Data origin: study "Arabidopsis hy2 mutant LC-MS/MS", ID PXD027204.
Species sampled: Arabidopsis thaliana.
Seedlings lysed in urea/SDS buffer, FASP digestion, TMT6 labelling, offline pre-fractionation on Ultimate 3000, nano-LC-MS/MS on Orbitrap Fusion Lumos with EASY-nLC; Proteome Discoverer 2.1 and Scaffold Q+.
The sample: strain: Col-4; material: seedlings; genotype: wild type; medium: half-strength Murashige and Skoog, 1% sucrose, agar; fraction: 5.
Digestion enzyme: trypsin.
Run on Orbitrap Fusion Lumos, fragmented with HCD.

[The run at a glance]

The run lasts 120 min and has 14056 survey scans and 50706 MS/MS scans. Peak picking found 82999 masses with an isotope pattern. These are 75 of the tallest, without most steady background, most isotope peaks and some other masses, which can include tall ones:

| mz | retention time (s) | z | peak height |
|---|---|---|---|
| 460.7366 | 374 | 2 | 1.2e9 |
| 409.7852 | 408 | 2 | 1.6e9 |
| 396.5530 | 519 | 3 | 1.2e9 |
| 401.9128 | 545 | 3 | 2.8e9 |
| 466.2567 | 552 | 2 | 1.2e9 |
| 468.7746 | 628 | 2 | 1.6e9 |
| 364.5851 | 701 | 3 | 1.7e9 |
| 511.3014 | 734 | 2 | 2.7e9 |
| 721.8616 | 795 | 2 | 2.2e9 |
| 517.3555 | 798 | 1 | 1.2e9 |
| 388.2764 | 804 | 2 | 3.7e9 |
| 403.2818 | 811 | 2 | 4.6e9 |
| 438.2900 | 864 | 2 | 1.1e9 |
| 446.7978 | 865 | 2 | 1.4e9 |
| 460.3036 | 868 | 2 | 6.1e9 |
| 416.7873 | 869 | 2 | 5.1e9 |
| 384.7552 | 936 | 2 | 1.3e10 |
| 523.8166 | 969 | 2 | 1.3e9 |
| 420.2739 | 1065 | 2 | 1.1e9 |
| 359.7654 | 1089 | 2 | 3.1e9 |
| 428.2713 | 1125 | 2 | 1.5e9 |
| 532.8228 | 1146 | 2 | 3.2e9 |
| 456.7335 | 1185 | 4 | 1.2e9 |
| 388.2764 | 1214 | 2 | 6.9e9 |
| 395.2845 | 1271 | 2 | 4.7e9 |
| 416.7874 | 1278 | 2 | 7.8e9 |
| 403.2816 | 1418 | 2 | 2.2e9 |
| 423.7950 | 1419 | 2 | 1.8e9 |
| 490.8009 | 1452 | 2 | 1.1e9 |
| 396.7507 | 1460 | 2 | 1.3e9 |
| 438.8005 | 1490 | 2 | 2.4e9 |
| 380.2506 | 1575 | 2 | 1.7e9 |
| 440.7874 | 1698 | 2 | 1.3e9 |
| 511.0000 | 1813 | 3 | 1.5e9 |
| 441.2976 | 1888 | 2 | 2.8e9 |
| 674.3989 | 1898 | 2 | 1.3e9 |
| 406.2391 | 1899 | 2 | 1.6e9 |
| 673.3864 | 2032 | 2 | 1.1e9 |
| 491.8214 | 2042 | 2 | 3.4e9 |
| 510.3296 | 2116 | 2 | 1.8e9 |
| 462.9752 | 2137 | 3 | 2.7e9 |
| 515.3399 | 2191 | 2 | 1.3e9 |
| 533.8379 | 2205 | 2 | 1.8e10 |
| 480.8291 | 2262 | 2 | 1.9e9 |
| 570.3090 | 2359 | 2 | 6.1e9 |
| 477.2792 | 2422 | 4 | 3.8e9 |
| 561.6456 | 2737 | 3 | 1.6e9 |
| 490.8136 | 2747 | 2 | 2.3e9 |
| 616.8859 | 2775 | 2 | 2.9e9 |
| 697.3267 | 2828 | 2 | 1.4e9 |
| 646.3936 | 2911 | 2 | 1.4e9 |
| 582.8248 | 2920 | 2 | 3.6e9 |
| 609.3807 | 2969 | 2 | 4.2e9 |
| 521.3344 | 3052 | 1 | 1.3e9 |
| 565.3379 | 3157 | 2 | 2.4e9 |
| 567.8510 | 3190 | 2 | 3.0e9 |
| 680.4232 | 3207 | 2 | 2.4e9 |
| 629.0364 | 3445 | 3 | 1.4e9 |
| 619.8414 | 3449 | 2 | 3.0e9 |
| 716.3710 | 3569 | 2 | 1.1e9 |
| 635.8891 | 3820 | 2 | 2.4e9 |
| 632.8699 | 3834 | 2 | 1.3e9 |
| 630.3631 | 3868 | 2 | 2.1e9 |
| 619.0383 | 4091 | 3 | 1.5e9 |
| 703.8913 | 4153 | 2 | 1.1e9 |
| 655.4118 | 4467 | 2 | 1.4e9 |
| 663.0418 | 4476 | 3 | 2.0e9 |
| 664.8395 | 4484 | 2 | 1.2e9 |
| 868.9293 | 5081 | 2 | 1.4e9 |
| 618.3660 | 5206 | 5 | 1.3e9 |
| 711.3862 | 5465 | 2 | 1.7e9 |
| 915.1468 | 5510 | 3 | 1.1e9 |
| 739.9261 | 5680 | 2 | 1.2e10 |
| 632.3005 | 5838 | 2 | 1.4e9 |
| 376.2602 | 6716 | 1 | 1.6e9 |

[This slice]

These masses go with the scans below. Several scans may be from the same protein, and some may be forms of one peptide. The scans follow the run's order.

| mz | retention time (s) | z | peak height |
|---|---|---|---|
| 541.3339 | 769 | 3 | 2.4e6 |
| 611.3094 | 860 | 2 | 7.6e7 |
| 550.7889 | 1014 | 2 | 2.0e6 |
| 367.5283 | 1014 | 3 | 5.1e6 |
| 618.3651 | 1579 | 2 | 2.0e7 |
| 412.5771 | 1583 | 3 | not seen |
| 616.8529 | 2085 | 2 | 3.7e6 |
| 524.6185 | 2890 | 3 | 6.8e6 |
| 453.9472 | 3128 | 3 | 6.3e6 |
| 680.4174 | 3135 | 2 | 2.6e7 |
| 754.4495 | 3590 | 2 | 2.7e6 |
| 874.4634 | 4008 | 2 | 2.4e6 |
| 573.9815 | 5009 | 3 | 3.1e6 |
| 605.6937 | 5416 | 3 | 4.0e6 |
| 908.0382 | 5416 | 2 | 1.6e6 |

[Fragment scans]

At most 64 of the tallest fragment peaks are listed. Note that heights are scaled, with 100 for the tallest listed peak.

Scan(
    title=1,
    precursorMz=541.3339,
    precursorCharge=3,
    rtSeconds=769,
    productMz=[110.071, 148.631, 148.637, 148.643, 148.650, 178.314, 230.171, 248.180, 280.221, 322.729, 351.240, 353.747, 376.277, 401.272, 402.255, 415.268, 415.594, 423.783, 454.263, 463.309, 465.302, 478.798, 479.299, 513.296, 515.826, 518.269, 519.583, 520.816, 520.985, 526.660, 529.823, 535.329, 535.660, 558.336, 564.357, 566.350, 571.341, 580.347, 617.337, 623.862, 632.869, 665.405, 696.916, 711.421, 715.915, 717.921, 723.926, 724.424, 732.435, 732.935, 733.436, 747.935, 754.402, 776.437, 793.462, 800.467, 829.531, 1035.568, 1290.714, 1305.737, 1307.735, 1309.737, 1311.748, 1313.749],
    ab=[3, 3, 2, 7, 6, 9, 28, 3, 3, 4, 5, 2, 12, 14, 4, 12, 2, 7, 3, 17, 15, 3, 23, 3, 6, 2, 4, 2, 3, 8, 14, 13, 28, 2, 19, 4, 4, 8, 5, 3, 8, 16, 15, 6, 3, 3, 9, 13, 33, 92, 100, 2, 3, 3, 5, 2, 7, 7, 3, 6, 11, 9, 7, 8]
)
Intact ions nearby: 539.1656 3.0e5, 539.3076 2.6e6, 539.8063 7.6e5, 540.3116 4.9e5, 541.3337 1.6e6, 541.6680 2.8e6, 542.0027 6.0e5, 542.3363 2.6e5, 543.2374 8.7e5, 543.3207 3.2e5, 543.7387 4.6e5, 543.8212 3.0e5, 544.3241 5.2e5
Interpretation: (tmt)-K(tmt)GGQQTTSK(tmt) [99%]
From: At1g70770 (F15H11.2, Q9S791)
Fragment matches:
cleaved tag: 230.171
b2^2+: 322.729
b3^2+: 351.240
y1: 376.277
b4^2+: 415.268
y2: 463.309
b5^2+: 479.299
b6-H2O^2+: 520.816
b6^2+: 529.823
prec-H2O^3+: 535.329
prec-NH3^3+: 535.660
y3: 564.357
b7-H2O^2+: 571.341
b7^2+: 580.347
b8^2+: 623.862
y4: 665.405
y5-NH3: 776.437
y5: 793.462
b4: 829.531
y8: 1035.568

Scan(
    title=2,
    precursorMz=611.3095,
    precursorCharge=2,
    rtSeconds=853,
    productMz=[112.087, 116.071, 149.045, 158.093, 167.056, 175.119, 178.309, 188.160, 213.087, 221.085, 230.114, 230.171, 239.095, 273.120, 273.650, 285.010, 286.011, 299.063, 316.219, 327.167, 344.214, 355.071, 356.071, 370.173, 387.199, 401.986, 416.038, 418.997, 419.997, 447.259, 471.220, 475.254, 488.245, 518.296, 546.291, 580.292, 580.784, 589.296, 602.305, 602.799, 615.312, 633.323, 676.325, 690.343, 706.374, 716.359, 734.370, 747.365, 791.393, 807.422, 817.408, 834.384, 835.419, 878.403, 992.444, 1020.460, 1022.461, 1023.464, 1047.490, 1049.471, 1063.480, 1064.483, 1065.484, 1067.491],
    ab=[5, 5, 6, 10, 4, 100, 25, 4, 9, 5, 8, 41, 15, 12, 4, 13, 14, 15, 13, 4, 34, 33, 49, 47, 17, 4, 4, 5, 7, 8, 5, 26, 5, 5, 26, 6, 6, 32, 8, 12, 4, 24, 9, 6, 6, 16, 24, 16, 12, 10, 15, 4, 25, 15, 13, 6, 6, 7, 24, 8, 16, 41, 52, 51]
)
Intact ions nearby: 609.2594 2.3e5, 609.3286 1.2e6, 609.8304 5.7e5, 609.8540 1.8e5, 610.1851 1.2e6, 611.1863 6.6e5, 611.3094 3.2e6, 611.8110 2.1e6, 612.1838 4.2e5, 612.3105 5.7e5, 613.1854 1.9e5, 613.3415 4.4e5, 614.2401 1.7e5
Interpretation: (tmt)-NMASTTPDR [99%]
From: Non-specific lipid-transfer protein 2 (LTP2, Q9S7I3)
Fragment matches:
immonium R-NH3: 112.087
y1-NH3: 158.093
y1: 175.119
int(PD): 213.087
cleaved tag: 230.171
y2-NH3: 273.120
a1: 316.219
b1: 344.214
y3-NH3: 370.173
y3: 387.199
a2: 447.259
y4-NH3: 471.220
b2: 475.254
y4: 488.245
a3: 518.296
b3: 546.291
y5: 589.296
prec-H2O^2+: 602.305
prec-NH3^2+: 602.799
b4-H2O: 615.312
b4: 633.323
y6: 676.325
a5: 706.374
b5-H2O: 716.359
b5: 734.370
y7: 747.365
a6: 807.422
b6-H2O: 817.408
b6: 835.419
y8: 878.403
b8: 1047.490

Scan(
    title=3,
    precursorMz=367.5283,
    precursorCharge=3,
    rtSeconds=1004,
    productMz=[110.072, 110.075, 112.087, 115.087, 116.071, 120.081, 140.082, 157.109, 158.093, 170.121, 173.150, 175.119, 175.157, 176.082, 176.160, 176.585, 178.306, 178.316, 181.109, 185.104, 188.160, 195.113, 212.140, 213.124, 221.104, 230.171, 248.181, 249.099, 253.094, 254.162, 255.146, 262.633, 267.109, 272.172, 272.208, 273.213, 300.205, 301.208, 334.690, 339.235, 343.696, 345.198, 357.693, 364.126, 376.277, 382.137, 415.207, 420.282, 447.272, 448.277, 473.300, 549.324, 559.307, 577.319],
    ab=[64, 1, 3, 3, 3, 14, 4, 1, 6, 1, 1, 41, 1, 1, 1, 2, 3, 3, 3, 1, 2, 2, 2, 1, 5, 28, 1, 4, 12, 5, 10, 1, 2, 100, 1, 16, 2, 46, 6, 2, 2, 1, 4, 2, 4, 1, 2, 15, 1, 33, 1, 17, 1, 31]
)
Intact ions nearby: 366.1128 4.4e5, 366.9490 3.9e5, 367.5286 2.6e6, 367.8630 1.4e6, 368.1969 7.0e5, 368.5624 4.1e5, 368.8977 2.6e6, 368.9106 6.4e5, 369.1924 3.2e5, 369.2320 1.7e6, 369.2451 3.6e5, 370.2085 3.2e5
Interpretation: (tmt)-AFEHDPR [99%]
From: Peroxidase 72 (PER72, Q9FJZ9)
Fragment matches:
immonium H: 110.072
immonium R-NH3: 112.087
immonium F: 120.081
y1-H2O: 157.109
y1-NH3: 158.093
y1: 175.119
cleaved tag: 230.171
int(EH-H2O): 249.099
int(HD): 253.094
y2-H2O: 254.162
y2-NH3: 255.146
y4^2+: 262.633
int(EH): 267.109
y2: 272.172
a1: 273.213
b1: 301.208
b4^2+: 357.693
int(EHD-H2O): 364.126
int(EHD): 382.137
b5^2+: 415.207
a2: 420.282
b2: 448.277
a3: 549.324
b3-H2O: 559.307
b3: 577.319

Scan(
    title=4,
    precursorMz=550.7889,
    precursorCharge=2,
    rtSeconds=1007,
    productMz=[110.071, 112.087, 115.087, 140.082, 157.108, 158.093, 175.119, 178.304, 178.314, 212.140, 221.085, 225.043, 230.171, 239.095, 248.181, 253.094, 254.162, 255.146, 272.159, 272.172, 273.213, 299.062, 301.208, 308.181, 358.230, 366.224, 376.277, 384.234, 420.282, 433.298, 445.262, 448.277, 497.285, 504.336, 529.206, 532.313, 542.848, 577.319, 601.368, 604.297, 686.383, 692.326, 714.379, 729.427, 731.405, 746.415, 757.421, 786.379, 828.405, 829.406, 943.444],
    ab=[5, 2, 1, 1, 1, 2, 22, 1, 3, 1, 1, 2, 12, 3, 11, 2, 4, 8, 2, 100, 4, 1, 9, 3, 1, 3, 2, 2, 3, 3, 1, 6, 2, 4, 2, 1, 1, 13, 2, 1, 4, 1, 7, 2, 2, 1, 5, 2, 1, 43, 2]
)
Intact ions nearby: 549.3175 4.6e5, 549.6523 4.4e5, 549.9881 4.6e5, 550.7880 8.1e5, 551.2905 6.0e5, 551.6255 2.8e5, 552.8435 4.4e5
Same neutral mass as scan 3, in a different charge state and at about the same time. Recurring here: scan 3's b1, b2, b3, y1 and y2.
Interpretation: (tmt)-AFEHDPR [95%]
From: Peroxidase 72 (PER72, Q9FJZ9)
Fragment matches:
immonium H: 110.071
immonium R-NH3: 112.087
y1-H2O: 157.108
y1-NH3: 158.093
y1: 175.119
cleaved tag: 230.171
int(HD): 253.094
y2-H2O: 254.162
y2-NH3: 255.146
y2: 272.172
a1: 273.213
b1: 301.208
a2: 420.282
b2: 448.277
int(FEHD): 529.206
b3: 577.319
a4: 686.383
b4: 714.379
b5: 829.406

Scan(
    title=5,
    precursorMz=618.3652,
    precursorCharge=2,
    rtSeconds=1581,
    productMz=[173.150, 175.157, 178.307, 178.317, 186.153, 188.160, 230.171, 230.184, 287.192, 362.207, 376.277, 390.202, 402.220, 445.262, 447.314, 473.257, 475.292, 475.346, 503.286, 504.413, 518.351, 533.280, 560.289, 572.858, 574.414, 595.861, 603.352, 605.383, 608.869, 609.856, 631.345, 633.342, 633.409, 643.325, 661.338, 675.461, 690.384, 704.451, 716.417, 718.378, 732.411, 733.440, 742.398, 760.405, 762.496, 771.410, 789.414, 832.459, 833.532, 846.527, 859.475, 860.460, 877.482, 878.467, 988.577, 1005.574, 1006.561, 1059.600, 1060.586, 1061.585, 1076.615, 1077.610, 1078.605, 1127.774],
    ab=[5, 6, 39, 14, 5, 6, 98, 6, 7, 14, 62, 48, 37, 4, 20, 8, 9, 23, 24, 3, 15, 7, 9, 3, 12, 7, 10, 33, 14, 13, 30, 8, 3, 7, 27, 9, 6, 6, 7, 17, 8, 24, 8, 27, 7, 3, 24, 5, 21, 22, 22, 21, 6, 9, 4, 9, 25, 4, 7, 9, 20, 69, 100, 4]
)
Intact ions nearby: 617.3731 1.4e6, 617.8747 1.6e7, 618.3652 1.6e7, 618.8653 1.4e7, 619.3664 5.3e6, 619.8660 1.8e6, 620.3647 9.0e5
Interpretation: (tmt)-C(cam)LQSAAK(tmt) [99%]
From: Non-specific lipid-transfer protein 2 (LTP2, Q9S7I3) (or a close relative)
Fragment matches:
cleaved tag: 230.171
a1: 362.207
y1: 376.277
b1: 390.202
y2: 447.314
a2: 475.292
b2: 503.286
y3: 518.351
a3: 603.352
y4: 605.383
prec-NH3^2+: 609.856
b3: 631.345
a4: 690.384
y5-NH3: 716.417
b4: 718.378
y5: 733.440
b5-H2O: 771.410
b5: 789.414
a6: 832.459
y6: 846.527
b6: 860.460
Probable second peptide in the scan: (tmt)-GDASTVVK(tmt)/2 at m/z 617.87, with b2 402.220, b3 473.257, y2 475.346, b4 560.289, y3 574.414, b5 661.338, y4 675.461, b6 760.405, y5 762.496, y6 833.532, b7 859.475

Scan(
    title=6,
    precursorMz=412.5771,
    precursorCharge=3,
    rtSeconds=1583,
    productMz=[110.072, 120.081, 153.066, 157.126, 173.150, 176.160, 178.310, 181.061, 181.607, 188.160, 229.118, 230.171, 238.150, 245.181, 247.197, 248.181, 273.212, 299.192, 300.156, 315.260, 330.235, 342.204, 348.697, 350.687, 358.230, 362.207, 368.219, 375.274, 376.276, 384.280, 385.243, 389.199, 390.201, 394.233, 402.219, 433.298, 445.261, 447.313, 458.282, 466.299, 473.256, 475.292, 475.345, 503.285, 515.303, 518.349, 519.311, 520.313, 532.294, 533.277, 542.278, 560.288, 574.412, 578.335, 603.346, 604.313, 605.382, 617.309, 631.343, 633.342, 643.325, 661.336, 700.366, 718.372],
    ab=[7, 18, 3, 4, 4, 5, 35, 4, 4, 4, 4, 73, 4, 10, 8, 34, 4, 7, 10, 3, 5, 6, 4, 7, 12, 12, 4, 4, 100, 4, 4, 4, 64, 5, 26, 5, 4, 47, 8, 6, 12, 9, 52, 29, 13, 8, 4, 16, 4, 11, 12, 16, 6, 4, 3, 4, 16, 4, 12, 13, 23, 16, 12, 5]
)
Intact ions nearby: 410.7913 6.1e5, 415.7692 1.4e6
The same neutral mass as scan 5, in a different charge state and at about the same time. Recurring here: scan 5's b1, b2, b3, b4, y1, y2, y3 and y4.
Interpretation: (tmt)-C(cam)LQSAAK(tmt) [99%]
From: Non-specific lipid-transfer protein 2 (LTP2, Q9S7I3) (or a close relative)
Fragment matches:
cleaved tag: 230.171
a1: 362.207
y1: 376.276
b1: 390.201
y2: 447.313
a2: 475.292
b2: 503.285
y3: 518.349
a3: 603.346
y4: 605.382
b3: 631.343
b4-H2O: 700.366
b4: 718.372

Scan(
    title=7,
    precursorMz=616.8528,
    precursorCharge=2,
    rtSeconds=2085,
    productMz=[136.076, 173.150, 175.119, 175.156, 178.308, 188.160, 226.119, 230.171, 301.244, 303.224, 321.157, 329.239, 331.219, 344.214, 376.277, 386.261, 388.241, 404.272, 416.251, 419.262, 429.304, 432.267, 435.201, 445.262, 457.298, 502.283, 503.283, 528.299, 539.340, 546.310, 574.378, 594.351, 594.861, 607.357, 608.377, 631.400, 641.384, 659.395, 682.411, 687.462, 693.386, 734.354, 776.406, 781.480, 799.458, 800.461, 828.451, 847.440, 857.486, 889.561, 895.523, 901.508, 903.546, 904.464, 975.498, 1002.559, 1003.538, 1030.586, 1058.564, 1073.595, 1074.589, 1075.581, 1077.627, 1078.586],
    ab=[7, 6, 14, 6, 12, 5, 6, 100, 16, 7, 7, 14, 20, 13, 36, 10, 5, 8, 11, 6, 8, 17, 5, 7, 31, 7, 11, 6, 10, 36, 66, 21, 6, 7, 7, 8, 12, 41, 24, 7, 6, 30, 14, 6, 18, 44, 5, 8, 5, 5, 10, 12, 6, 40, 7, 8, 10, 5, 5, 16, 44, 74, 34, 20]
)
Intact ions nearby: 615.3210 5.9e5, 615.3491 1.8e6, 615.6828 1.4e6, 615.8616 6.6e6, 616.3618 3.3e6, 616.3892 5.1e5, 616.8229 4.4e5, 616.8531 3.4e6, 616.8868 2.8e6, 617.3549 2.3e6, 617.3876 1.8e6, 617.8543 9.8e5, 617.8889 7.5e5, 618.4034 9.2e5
Interpretation: no confident match

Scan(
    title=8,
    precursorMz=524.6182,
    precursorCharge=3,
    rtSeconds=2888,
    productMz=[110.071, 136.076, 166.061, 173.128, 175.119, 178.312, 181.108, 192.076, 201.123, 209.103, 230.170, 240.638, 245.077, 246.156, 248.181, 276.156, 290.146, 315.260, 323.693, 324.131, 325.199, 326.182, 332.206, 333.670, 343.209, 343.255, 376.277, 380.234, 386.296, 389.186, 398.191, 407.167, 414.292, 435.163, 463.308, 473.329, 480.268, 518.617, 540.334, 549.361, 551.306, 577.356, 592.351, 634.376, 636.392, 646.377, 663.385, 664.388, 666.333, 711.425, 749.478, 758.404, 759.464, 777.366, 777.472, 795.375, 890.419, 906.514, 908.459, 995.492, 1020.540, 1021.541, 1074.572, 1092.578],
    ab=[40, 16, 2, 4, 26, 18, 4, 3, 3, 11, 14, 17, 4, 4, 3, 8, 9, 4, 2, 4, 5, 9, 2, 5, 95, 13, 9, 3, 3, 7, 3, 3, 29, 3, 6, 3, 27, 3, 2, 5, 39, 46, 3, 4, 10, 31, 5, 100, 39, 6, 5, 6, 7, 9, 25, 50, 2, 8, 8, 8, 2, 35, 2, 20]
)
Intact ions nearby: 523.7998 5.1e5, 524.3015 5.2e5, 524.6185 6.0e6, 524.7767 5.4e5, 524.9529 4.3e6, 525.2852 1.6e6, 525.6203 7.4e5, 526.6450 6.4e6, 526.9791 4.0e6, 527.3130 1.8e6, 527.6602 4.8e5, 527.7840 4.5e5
Interpretation: (tmt)-LAYSIEDAHPAR [99%]
From: F16G16.2 protein (F16G16.2, Q9SS57)
Fragment matches:
immonium H: 110.071
immonium Y: 136.076
int(SI-CO): 173.128
y1: 175.119
int(AH-CO): 181.108
int(SI): 201.123
int(AH): 209.103
cleaved tag: 230.170
y4^2+: 240.638
int(ED): 245.077
y2: 246.156
y5^2+: 276.156
a1: 315.260
int(DAH): 324.131
y3-H2O: 325.199
y3-NH3: 326.182
y6^2+: 333.670
y3: 343.209
b1: 343.255
a2: 386.296
y7-H2O^2+: 389.186
y7^2+: 398.191
b2: 414.292
y4: 480.268
prec-H2O^3+: 518.617
a3: 549.361
y5: 551.306
b3: 577.356
a4: 636.392
b4-H2O: 646.377
b4: 664.388
y6: 666.333
a5: 749.478
b5-H2O: 759.464
y7-H2O: 777.366
b5: 777.472
y7: 795.375
b6: 906.514
y8: 908.459
y9: 995.492
b7: 1021.541
b8-H2O: 1074.572
b8: 1092.578

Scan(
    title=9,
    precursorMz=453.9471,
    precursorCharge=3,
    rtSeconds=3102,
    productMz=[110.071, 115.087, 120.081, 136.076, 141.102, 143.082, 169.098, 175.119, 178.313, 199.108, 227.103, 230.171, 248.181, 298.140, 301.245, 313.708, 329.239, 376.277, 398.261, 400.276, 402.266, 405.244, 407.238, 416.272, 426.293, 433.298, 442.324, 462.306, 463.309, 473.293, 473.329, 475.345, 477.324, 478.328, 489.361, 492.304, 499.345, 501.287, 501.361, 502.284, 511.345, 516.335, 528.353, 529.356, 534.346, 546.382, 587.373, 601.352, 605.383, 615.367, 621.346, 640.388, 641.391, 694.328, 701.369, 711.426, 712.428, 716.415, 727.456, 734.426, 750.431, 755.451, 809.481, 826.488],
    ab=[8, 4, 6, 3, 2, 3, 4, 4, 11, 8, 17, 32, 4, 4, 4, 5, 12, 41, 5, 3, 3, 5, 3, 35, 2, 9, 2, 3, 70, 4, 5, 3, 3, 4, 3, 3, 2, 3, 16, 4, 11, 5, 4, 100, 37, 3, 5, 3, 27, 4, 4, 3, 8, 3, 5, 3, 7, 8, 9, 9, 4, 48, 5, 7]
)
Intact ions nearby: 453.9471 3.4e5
Interpretation: (tmt)-VSLPEAASK(tmt) [99%]
From: At1g70770 (F15H11.2, Q9S791)
Fragment matches:
int(AA-CO): 115.087
int(AA): 143.082
int(PE-CO): 199.108
int(PE): 227.103
cleaved tag: 230.171
int(PEA): 298.140
a1: 301.245
b1: 329.239
y1: 376.277
b2-H2O: 398.261
y6-H2O^2+: 407.238
b2: 416.272
y2: 463.309
a3: 501.361
b3-H2O: 511.345
y3-H2O: 516.335
b3: 529.356
y3: 534.346
y4-H2O: 587.373
y4: 605.383
y5-H2O: 716.415
a5: 727.456
y5: 734.426
b5: 755.451
b6: 826.488

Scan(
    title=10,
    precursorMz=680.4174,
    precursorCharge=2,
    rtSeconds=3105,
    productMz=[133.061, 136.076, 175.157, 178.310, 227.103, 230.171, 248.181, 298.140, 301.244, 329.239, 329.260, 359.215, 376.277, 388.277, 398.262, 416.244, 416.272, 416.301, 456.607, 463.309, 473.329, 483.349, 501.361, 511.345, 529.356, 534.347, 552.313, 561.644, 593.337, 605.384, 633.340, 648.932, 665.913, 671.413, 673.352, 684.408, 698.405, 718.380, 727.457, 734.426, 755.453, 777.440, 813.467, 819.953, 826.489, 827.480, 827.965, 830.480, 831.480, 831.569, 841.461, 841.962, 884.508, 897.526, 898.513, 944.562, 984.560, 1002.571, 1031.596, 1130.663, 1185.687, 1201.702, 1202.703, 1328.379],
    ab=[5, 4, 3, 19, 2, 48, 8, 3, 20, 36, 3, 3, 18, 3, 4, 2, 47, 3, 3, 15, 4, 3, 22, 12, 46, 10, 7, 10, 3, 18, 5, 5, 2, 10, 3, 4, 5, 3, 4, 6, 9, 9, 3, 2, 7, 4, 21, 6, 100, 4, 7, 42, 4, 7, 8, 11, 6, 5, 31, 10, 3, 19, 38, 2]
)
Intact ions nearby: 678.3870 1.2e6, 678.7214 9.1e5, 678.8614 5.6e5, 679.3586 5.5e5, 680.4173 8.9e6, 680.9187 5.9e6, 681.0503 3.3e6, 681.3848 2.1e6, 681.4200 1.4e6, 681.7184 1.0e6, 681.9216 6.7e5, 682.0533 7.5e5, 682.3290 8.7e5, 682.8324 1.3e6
Same neutral mass as scan 9, in a different charge state and at about the same time. Recurring here: that scan's b3, b5, b6, y1, y2, y3, y4 and y5.
Interpretation: (tmt)-VSLPEAASK(tmt) [99%]
From: At1g70770 (F15H11.2, Q9S791)
Fragment matches:
int(PE): 227.103
cleaved tag: 230.171
int(PEA): 298.140
a1: 301.244
b1: 329.239
y1: 376.277
a2: 388.277
b2-H2O: 398.262
y6^2+: 416.244
b2: 416.272
y2: 463.309
a3: 501.361
b3-H2O: 511.345
b3: 529.356
y3: 534.347
y4: 605.384
prec-H2O^2+: 671.413
a5: 727.457
y5: 734.426
b5: 755.453
y6-H2O: 813.467
b6: 826.489
y6: 831.480
b7: 897.526
y7: 944.562
b8: 984.560
y8: 1031.596

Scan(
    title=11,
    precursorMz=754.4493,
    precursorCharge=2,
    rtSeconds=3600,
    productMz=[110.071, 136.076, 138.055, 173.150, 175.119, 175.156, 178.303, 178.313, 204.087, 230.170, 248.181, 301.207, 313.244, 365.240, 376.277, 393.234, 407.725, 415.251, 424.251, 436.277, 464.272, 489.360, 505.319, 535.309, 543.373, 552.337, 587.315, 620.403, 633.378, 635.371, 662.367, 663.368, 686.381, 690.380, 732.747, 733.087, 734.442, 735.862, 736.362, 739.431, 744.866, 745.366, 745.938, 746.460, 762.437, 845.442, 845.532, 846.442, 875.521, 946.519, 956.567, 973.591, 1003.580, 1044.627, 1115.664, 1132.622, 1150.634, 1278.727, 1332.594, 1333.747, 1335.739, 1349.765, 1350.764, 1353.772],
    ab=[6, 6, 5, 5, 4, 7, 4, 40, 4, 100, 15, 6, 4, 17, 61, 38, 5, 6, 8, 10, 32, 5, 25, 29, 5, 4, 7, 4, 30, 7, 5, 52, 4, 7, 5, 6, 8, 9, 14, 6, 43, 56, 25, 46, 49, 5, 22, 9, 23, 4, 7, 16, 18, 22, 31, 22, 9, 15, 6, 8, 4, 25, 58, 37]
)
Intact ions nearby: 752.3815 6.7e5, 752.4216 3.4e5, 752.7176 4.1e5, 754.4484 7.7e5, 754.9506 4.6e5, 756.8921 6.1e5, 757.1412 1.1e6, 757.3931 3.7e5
Interpretation: (tmt)-YAAQVLQEK(tmt) [99%]
From: Rab-GAP TBC domain-containing protein (AXX17_At3g49570, A0A178V6P5)
Fragment matches:
immonium Y: 136.076
cleaved tag: 230.170
a1: 365.240
y1: 376.277
b1: 393.234
a2: 436.277
b2: 464.272
y2: 505.319
b3: 535.309
y3: 633.378
a4: 635.371
b4: 663.368
a5: 734.442
prec-NH3^2+: 745.938
y4: 746.460
b5: 762.437
y5: 845.532
b6: 875.521
y6-NH3: 956.567
y6: 973.591
b7: 1003.580
y7: 1044.627
y8: 1115.664
b8: 1132.622

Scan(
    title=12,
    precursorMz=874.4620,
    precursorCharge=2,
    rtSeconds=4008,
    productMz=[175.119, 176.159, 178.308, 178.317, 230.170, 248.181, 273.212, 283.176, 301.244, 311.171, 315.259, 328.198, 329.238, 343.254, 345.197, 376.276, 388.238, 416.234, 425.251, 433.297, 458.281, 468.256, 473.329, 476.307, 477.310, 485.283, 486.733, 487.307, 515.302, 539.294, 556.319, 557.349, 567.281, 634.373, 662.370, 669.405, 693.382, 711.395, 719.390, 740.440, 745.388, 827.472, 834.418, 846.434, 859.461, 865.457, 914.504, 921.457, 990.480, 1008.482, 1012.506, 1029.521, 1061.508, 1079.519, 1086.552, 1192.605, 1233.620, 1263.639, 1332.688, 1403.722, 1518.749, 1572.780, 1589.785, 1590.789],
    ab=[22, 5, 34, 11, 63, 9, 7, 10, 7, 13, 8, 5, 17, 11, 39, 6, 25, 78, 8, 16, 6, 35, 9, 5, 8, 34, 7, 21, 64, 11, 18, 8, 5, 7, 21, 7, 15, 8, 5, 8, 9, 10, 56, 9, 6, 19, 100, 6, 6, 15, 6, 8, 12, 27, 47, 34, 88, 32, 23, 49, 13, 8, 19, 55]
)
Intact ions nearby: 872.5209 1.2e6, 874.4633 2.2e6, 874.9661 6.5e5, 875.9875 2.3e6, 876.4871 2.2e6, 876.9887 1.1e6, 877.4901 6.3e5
Interpretation: unassigned

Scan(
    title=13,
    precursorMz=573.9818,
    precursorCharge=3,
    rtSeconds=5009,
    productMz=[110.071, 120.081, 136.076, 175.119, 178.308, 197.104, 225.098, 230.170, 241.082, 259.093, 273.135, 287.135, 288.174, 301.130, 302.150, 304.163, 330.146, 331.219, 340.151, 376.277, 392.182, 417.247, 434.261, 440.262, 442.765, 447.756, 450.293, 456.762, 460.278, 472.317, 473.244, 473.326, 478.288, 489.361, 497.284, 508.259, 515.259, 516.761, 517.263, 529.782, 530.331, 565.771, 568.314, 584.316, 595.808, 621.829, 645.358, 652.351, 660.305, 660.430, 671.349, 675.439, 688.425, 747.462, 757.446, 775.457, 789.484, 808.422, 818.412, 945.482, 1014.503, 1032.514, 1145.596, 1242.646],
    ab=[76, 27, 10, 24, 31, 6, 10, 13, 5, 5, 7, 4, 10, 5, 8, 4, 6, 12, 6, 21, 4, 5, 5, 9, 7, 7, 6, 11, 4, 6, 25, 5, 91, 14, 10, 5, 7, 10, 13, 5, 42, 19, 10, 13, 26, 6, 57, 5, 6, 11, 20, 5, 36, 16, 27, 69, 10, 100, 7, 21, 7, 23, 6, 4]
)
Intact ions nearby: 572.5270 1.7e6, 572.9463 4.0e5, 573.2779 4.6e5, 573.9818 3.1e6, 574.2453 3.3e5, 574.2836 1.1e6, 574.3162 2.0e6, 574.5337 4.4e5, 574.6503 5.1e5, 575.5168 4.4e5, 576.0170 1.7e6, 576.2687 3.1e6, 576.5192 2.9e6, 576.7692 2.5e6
Interpretation: (tmt)-TFPLSHYDLLER [99%]
From: Branched-chain-amino-acid aminotransferase-like protein 1 (At3g05190, Q8W0Z7)
Fragment matches:
immonium H: 110.071
immonium F: 120.081
immonium Y: 136.076
y1: 175.119
int(SH-CO): 197.104
int(SH): 225.098
cleaved tag: 230.170
int(HY-CO): 273.135
y2-NH3: 287.135
int(HY): 301.130
y2: 304.163
b1: 331.219
int(YDL): 392.182
y3: 417.247
b6-H2O^2+: 447.756
a2: 450.293
b6^2+: 456.762
b2-H2O: 460.278
y7^2+: 473.244
b2: 478.288
y8^2+: 516.761
y4: 530.331
b8^2+: 595.808
y10^2+: 621.829
y5: 645.358
b9^2+: 652.351
a4: 660.430
b4: 688.425
a5: 747.462
b5-H2O: 757.446
b5: 775.457
y6: 808.422
y7: 945.482
y8-H2O: 1014.503
y8: 1032.514
y9: 1145.596
y10: 1242.646

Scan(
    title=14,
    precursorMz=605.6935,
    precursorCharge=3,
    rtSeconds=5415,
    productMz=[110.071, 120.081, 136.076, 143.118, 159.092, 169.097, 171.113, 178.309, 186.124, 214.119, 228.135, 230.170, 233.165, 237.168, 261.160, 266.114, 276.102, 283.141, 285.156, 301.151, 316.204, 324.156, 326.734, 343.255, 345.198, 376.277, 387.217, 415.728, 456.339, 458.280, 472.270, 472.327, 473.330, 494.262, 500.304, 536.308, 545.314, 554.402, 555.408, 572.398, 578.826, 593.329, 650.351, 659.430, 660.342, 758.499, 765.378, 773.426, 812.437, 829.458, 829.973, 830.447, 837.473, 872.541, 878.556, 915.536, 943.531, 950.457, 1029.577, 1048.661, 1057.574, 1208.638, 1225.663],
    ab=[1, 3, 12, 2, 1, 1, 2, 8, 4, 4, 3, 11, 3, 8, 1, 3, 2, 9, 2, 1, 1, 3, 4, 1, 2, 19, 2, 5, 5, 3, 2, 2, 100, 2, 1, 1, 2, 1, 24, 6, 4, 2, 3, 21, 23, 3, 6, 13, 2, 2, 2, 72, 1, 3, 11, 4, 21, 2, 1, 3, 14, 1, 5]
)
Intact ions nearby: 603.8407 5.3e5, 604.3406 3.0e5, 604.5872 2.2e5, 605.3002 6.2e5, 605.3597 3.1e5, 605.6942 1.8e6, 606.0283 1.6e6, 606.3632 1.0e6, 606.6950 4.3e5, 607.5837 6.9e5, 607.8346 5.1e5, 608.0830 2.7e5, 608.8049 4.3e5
Interpretation: (tmt)-DLSDLGINVSVPK(tmt) [99%]
From: Flavin mononucleotide hydrolase 1, chloroplatic (FHY1, Q84VZ1)
Fragment matches:
int(LG-CO): 143.118
int(LG): 171.113
int(NV-CO): 186.124
int(NV): 214.119
int(IN): 228.135
cleaved tag: 230.170
y2^2+: 237.168
int(NVS-H2O): 283.141
int(GIN): 285.156
int(NVS): 301.151
b1: 345.198
y1: 376.277
b2: 458.280
y2: 473.330
b3: 545.314
y3: 572.398
y4: 659.430
b4: 660.342
y5: 758.499
b5: 773.426
b6-H2O: 812.437
b6: 830.447
y6: 872.541
a7: 915.536
b7: 943.531
a8: 1029.577
b8: 1057.574
b10-H2O: 1225.663

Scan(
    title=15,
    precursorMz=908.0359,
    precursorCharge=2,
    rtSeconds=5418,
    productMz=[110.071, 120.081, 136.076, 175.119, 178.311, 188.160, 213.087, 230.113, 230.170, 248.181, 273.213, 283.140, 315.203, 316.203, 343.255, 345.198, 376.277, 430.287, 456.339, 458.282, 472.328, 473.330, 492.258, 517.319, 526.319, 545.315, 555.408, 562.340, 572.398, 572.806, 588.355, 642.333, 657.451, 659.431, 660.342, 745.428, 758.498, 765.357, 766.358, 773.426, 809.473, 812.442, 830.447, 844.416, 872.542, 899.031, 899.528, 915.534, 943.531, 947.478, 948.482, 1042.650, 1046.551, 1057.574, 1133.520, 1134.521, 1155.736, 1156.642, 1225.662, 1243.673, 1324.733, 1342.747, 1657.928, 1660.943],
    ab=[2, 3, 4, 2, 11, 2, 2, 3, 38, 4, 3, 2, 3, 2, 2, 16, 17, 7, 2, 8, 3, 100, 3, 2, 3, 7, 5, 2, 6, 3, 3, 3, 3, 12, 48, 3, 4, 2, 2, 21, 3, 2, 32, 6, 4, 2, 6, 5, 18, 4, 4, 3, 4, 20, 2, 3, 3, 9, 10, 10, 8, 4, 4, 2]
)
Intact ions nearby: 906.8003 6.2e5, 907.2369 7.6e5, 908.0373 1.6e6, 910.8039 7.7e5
The same neutral mass as scan 14, at another charge and at about the same time. The peaks in common include scan 14's b7, b8, y1, y2, y3, y4, y5 and y6.
Interpretation: (tmt)-DLSDLGINVSVPK(tmt) [99%]
From: Flavin mononucleotide hydrolase 1, chloroplatic (FHY1, Q84VZ1)
Fragment matches:
cleaved tag: 230.170
b1: 345.198
y1: 376.277
a2: 430.287
b2: 458.282
y2: 473.330
a3: 517.319
b3: 545.315
y3: 572.398
b4-H2O: 642.333
y4: 659.431
b4: 660.342
a5: 745.428
y5: 758.498
b5: 773.426
b6-H2O: 812.442
b6: 830.447
y6: 872.542
prec-H2O^2+: 899.031
prec-NH3^2+: 899.528
a7: 915.534
b7: 943.531
y8: 1042.650
b8: 1057.574
y9: 1155.736
b9: 1156.642
b10-H2O: 1225.662
b10: 1243.673
b11-H2O: 1324.733
b11: 1342.747

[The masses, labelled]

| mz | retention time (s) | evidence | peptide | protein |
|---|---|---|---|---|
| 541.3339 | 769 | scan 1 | (tmt)-K(tmt)GGQQTTSK(tmt) | F15H11.2 |
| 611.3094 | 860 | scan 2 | (tmt)-NMASTTPDR | LTP2 |
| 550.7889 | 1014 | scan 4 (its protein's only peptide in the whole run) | (tmt)-AFEHDPR | PER72 (rests on one peptide) |
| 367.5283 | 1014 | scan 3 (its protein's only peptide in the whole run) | (tmt)-AFEHDPR | PER72 (rests on one peptide) |
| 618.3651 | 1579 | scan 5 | (tmt)-C(cam)LQSAAK(tmt) | LTP2 (or a close relative) |
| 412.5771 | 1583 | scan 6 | (tmt)-C(cam)LQSAAK(tmt) | LTP2 (or a close relative) |
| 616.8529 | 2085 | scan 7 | no label | - |
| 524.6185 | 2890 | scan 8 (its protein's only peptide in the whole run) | (tmt)-LAYSIEDAHPAR | F16G16.2 (rests on one peptide) |
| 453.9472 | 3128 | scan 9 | (tmt)-VSLPEAASK(tmt) | F15H11.2 |
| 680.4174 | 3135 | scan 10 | (tmt)-VSLPEAASK(tmt) | F15H11.2 |
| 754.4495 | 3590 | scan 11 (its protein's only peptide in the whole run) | (tmt)-YAAQVLQEK(tmt) | Rab-GAP TBC domain-containing protein (A0A178V6P5) (rests on one peptide) |
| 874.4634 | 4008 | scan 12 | no label | - |
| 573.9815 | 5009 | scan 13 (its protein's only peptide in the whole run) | (tmt)-TFPLSHYDLLER | At3g05190 (rests on one peptide) |
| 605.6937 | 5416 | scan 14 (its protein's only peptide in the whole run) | (tmt)-DLSDLGINVSVPK(tmt) | FHY1 (rests on one peptide) |
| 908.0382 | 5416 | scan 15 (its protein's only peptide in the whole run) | (tmt)-DLSDLGINVSVPK(tmt) | FHY1 (rests on one peptide) |

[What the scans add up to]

- Scans 1, 9 and 10: 2 peptides of At1g70770 (F15H11.2, Q9S791). These scans cover residues 137-145 and 258-266 of its 610 residues.
- Scans 2, 5 and 6: 2 peptides of Non-specific lipid-transfer protein 2 (LTP2, Q9S7I3). These scans cover residues 62-70 and 76-82 of its 118 residues. 1 of the peptides could also come from a close relative.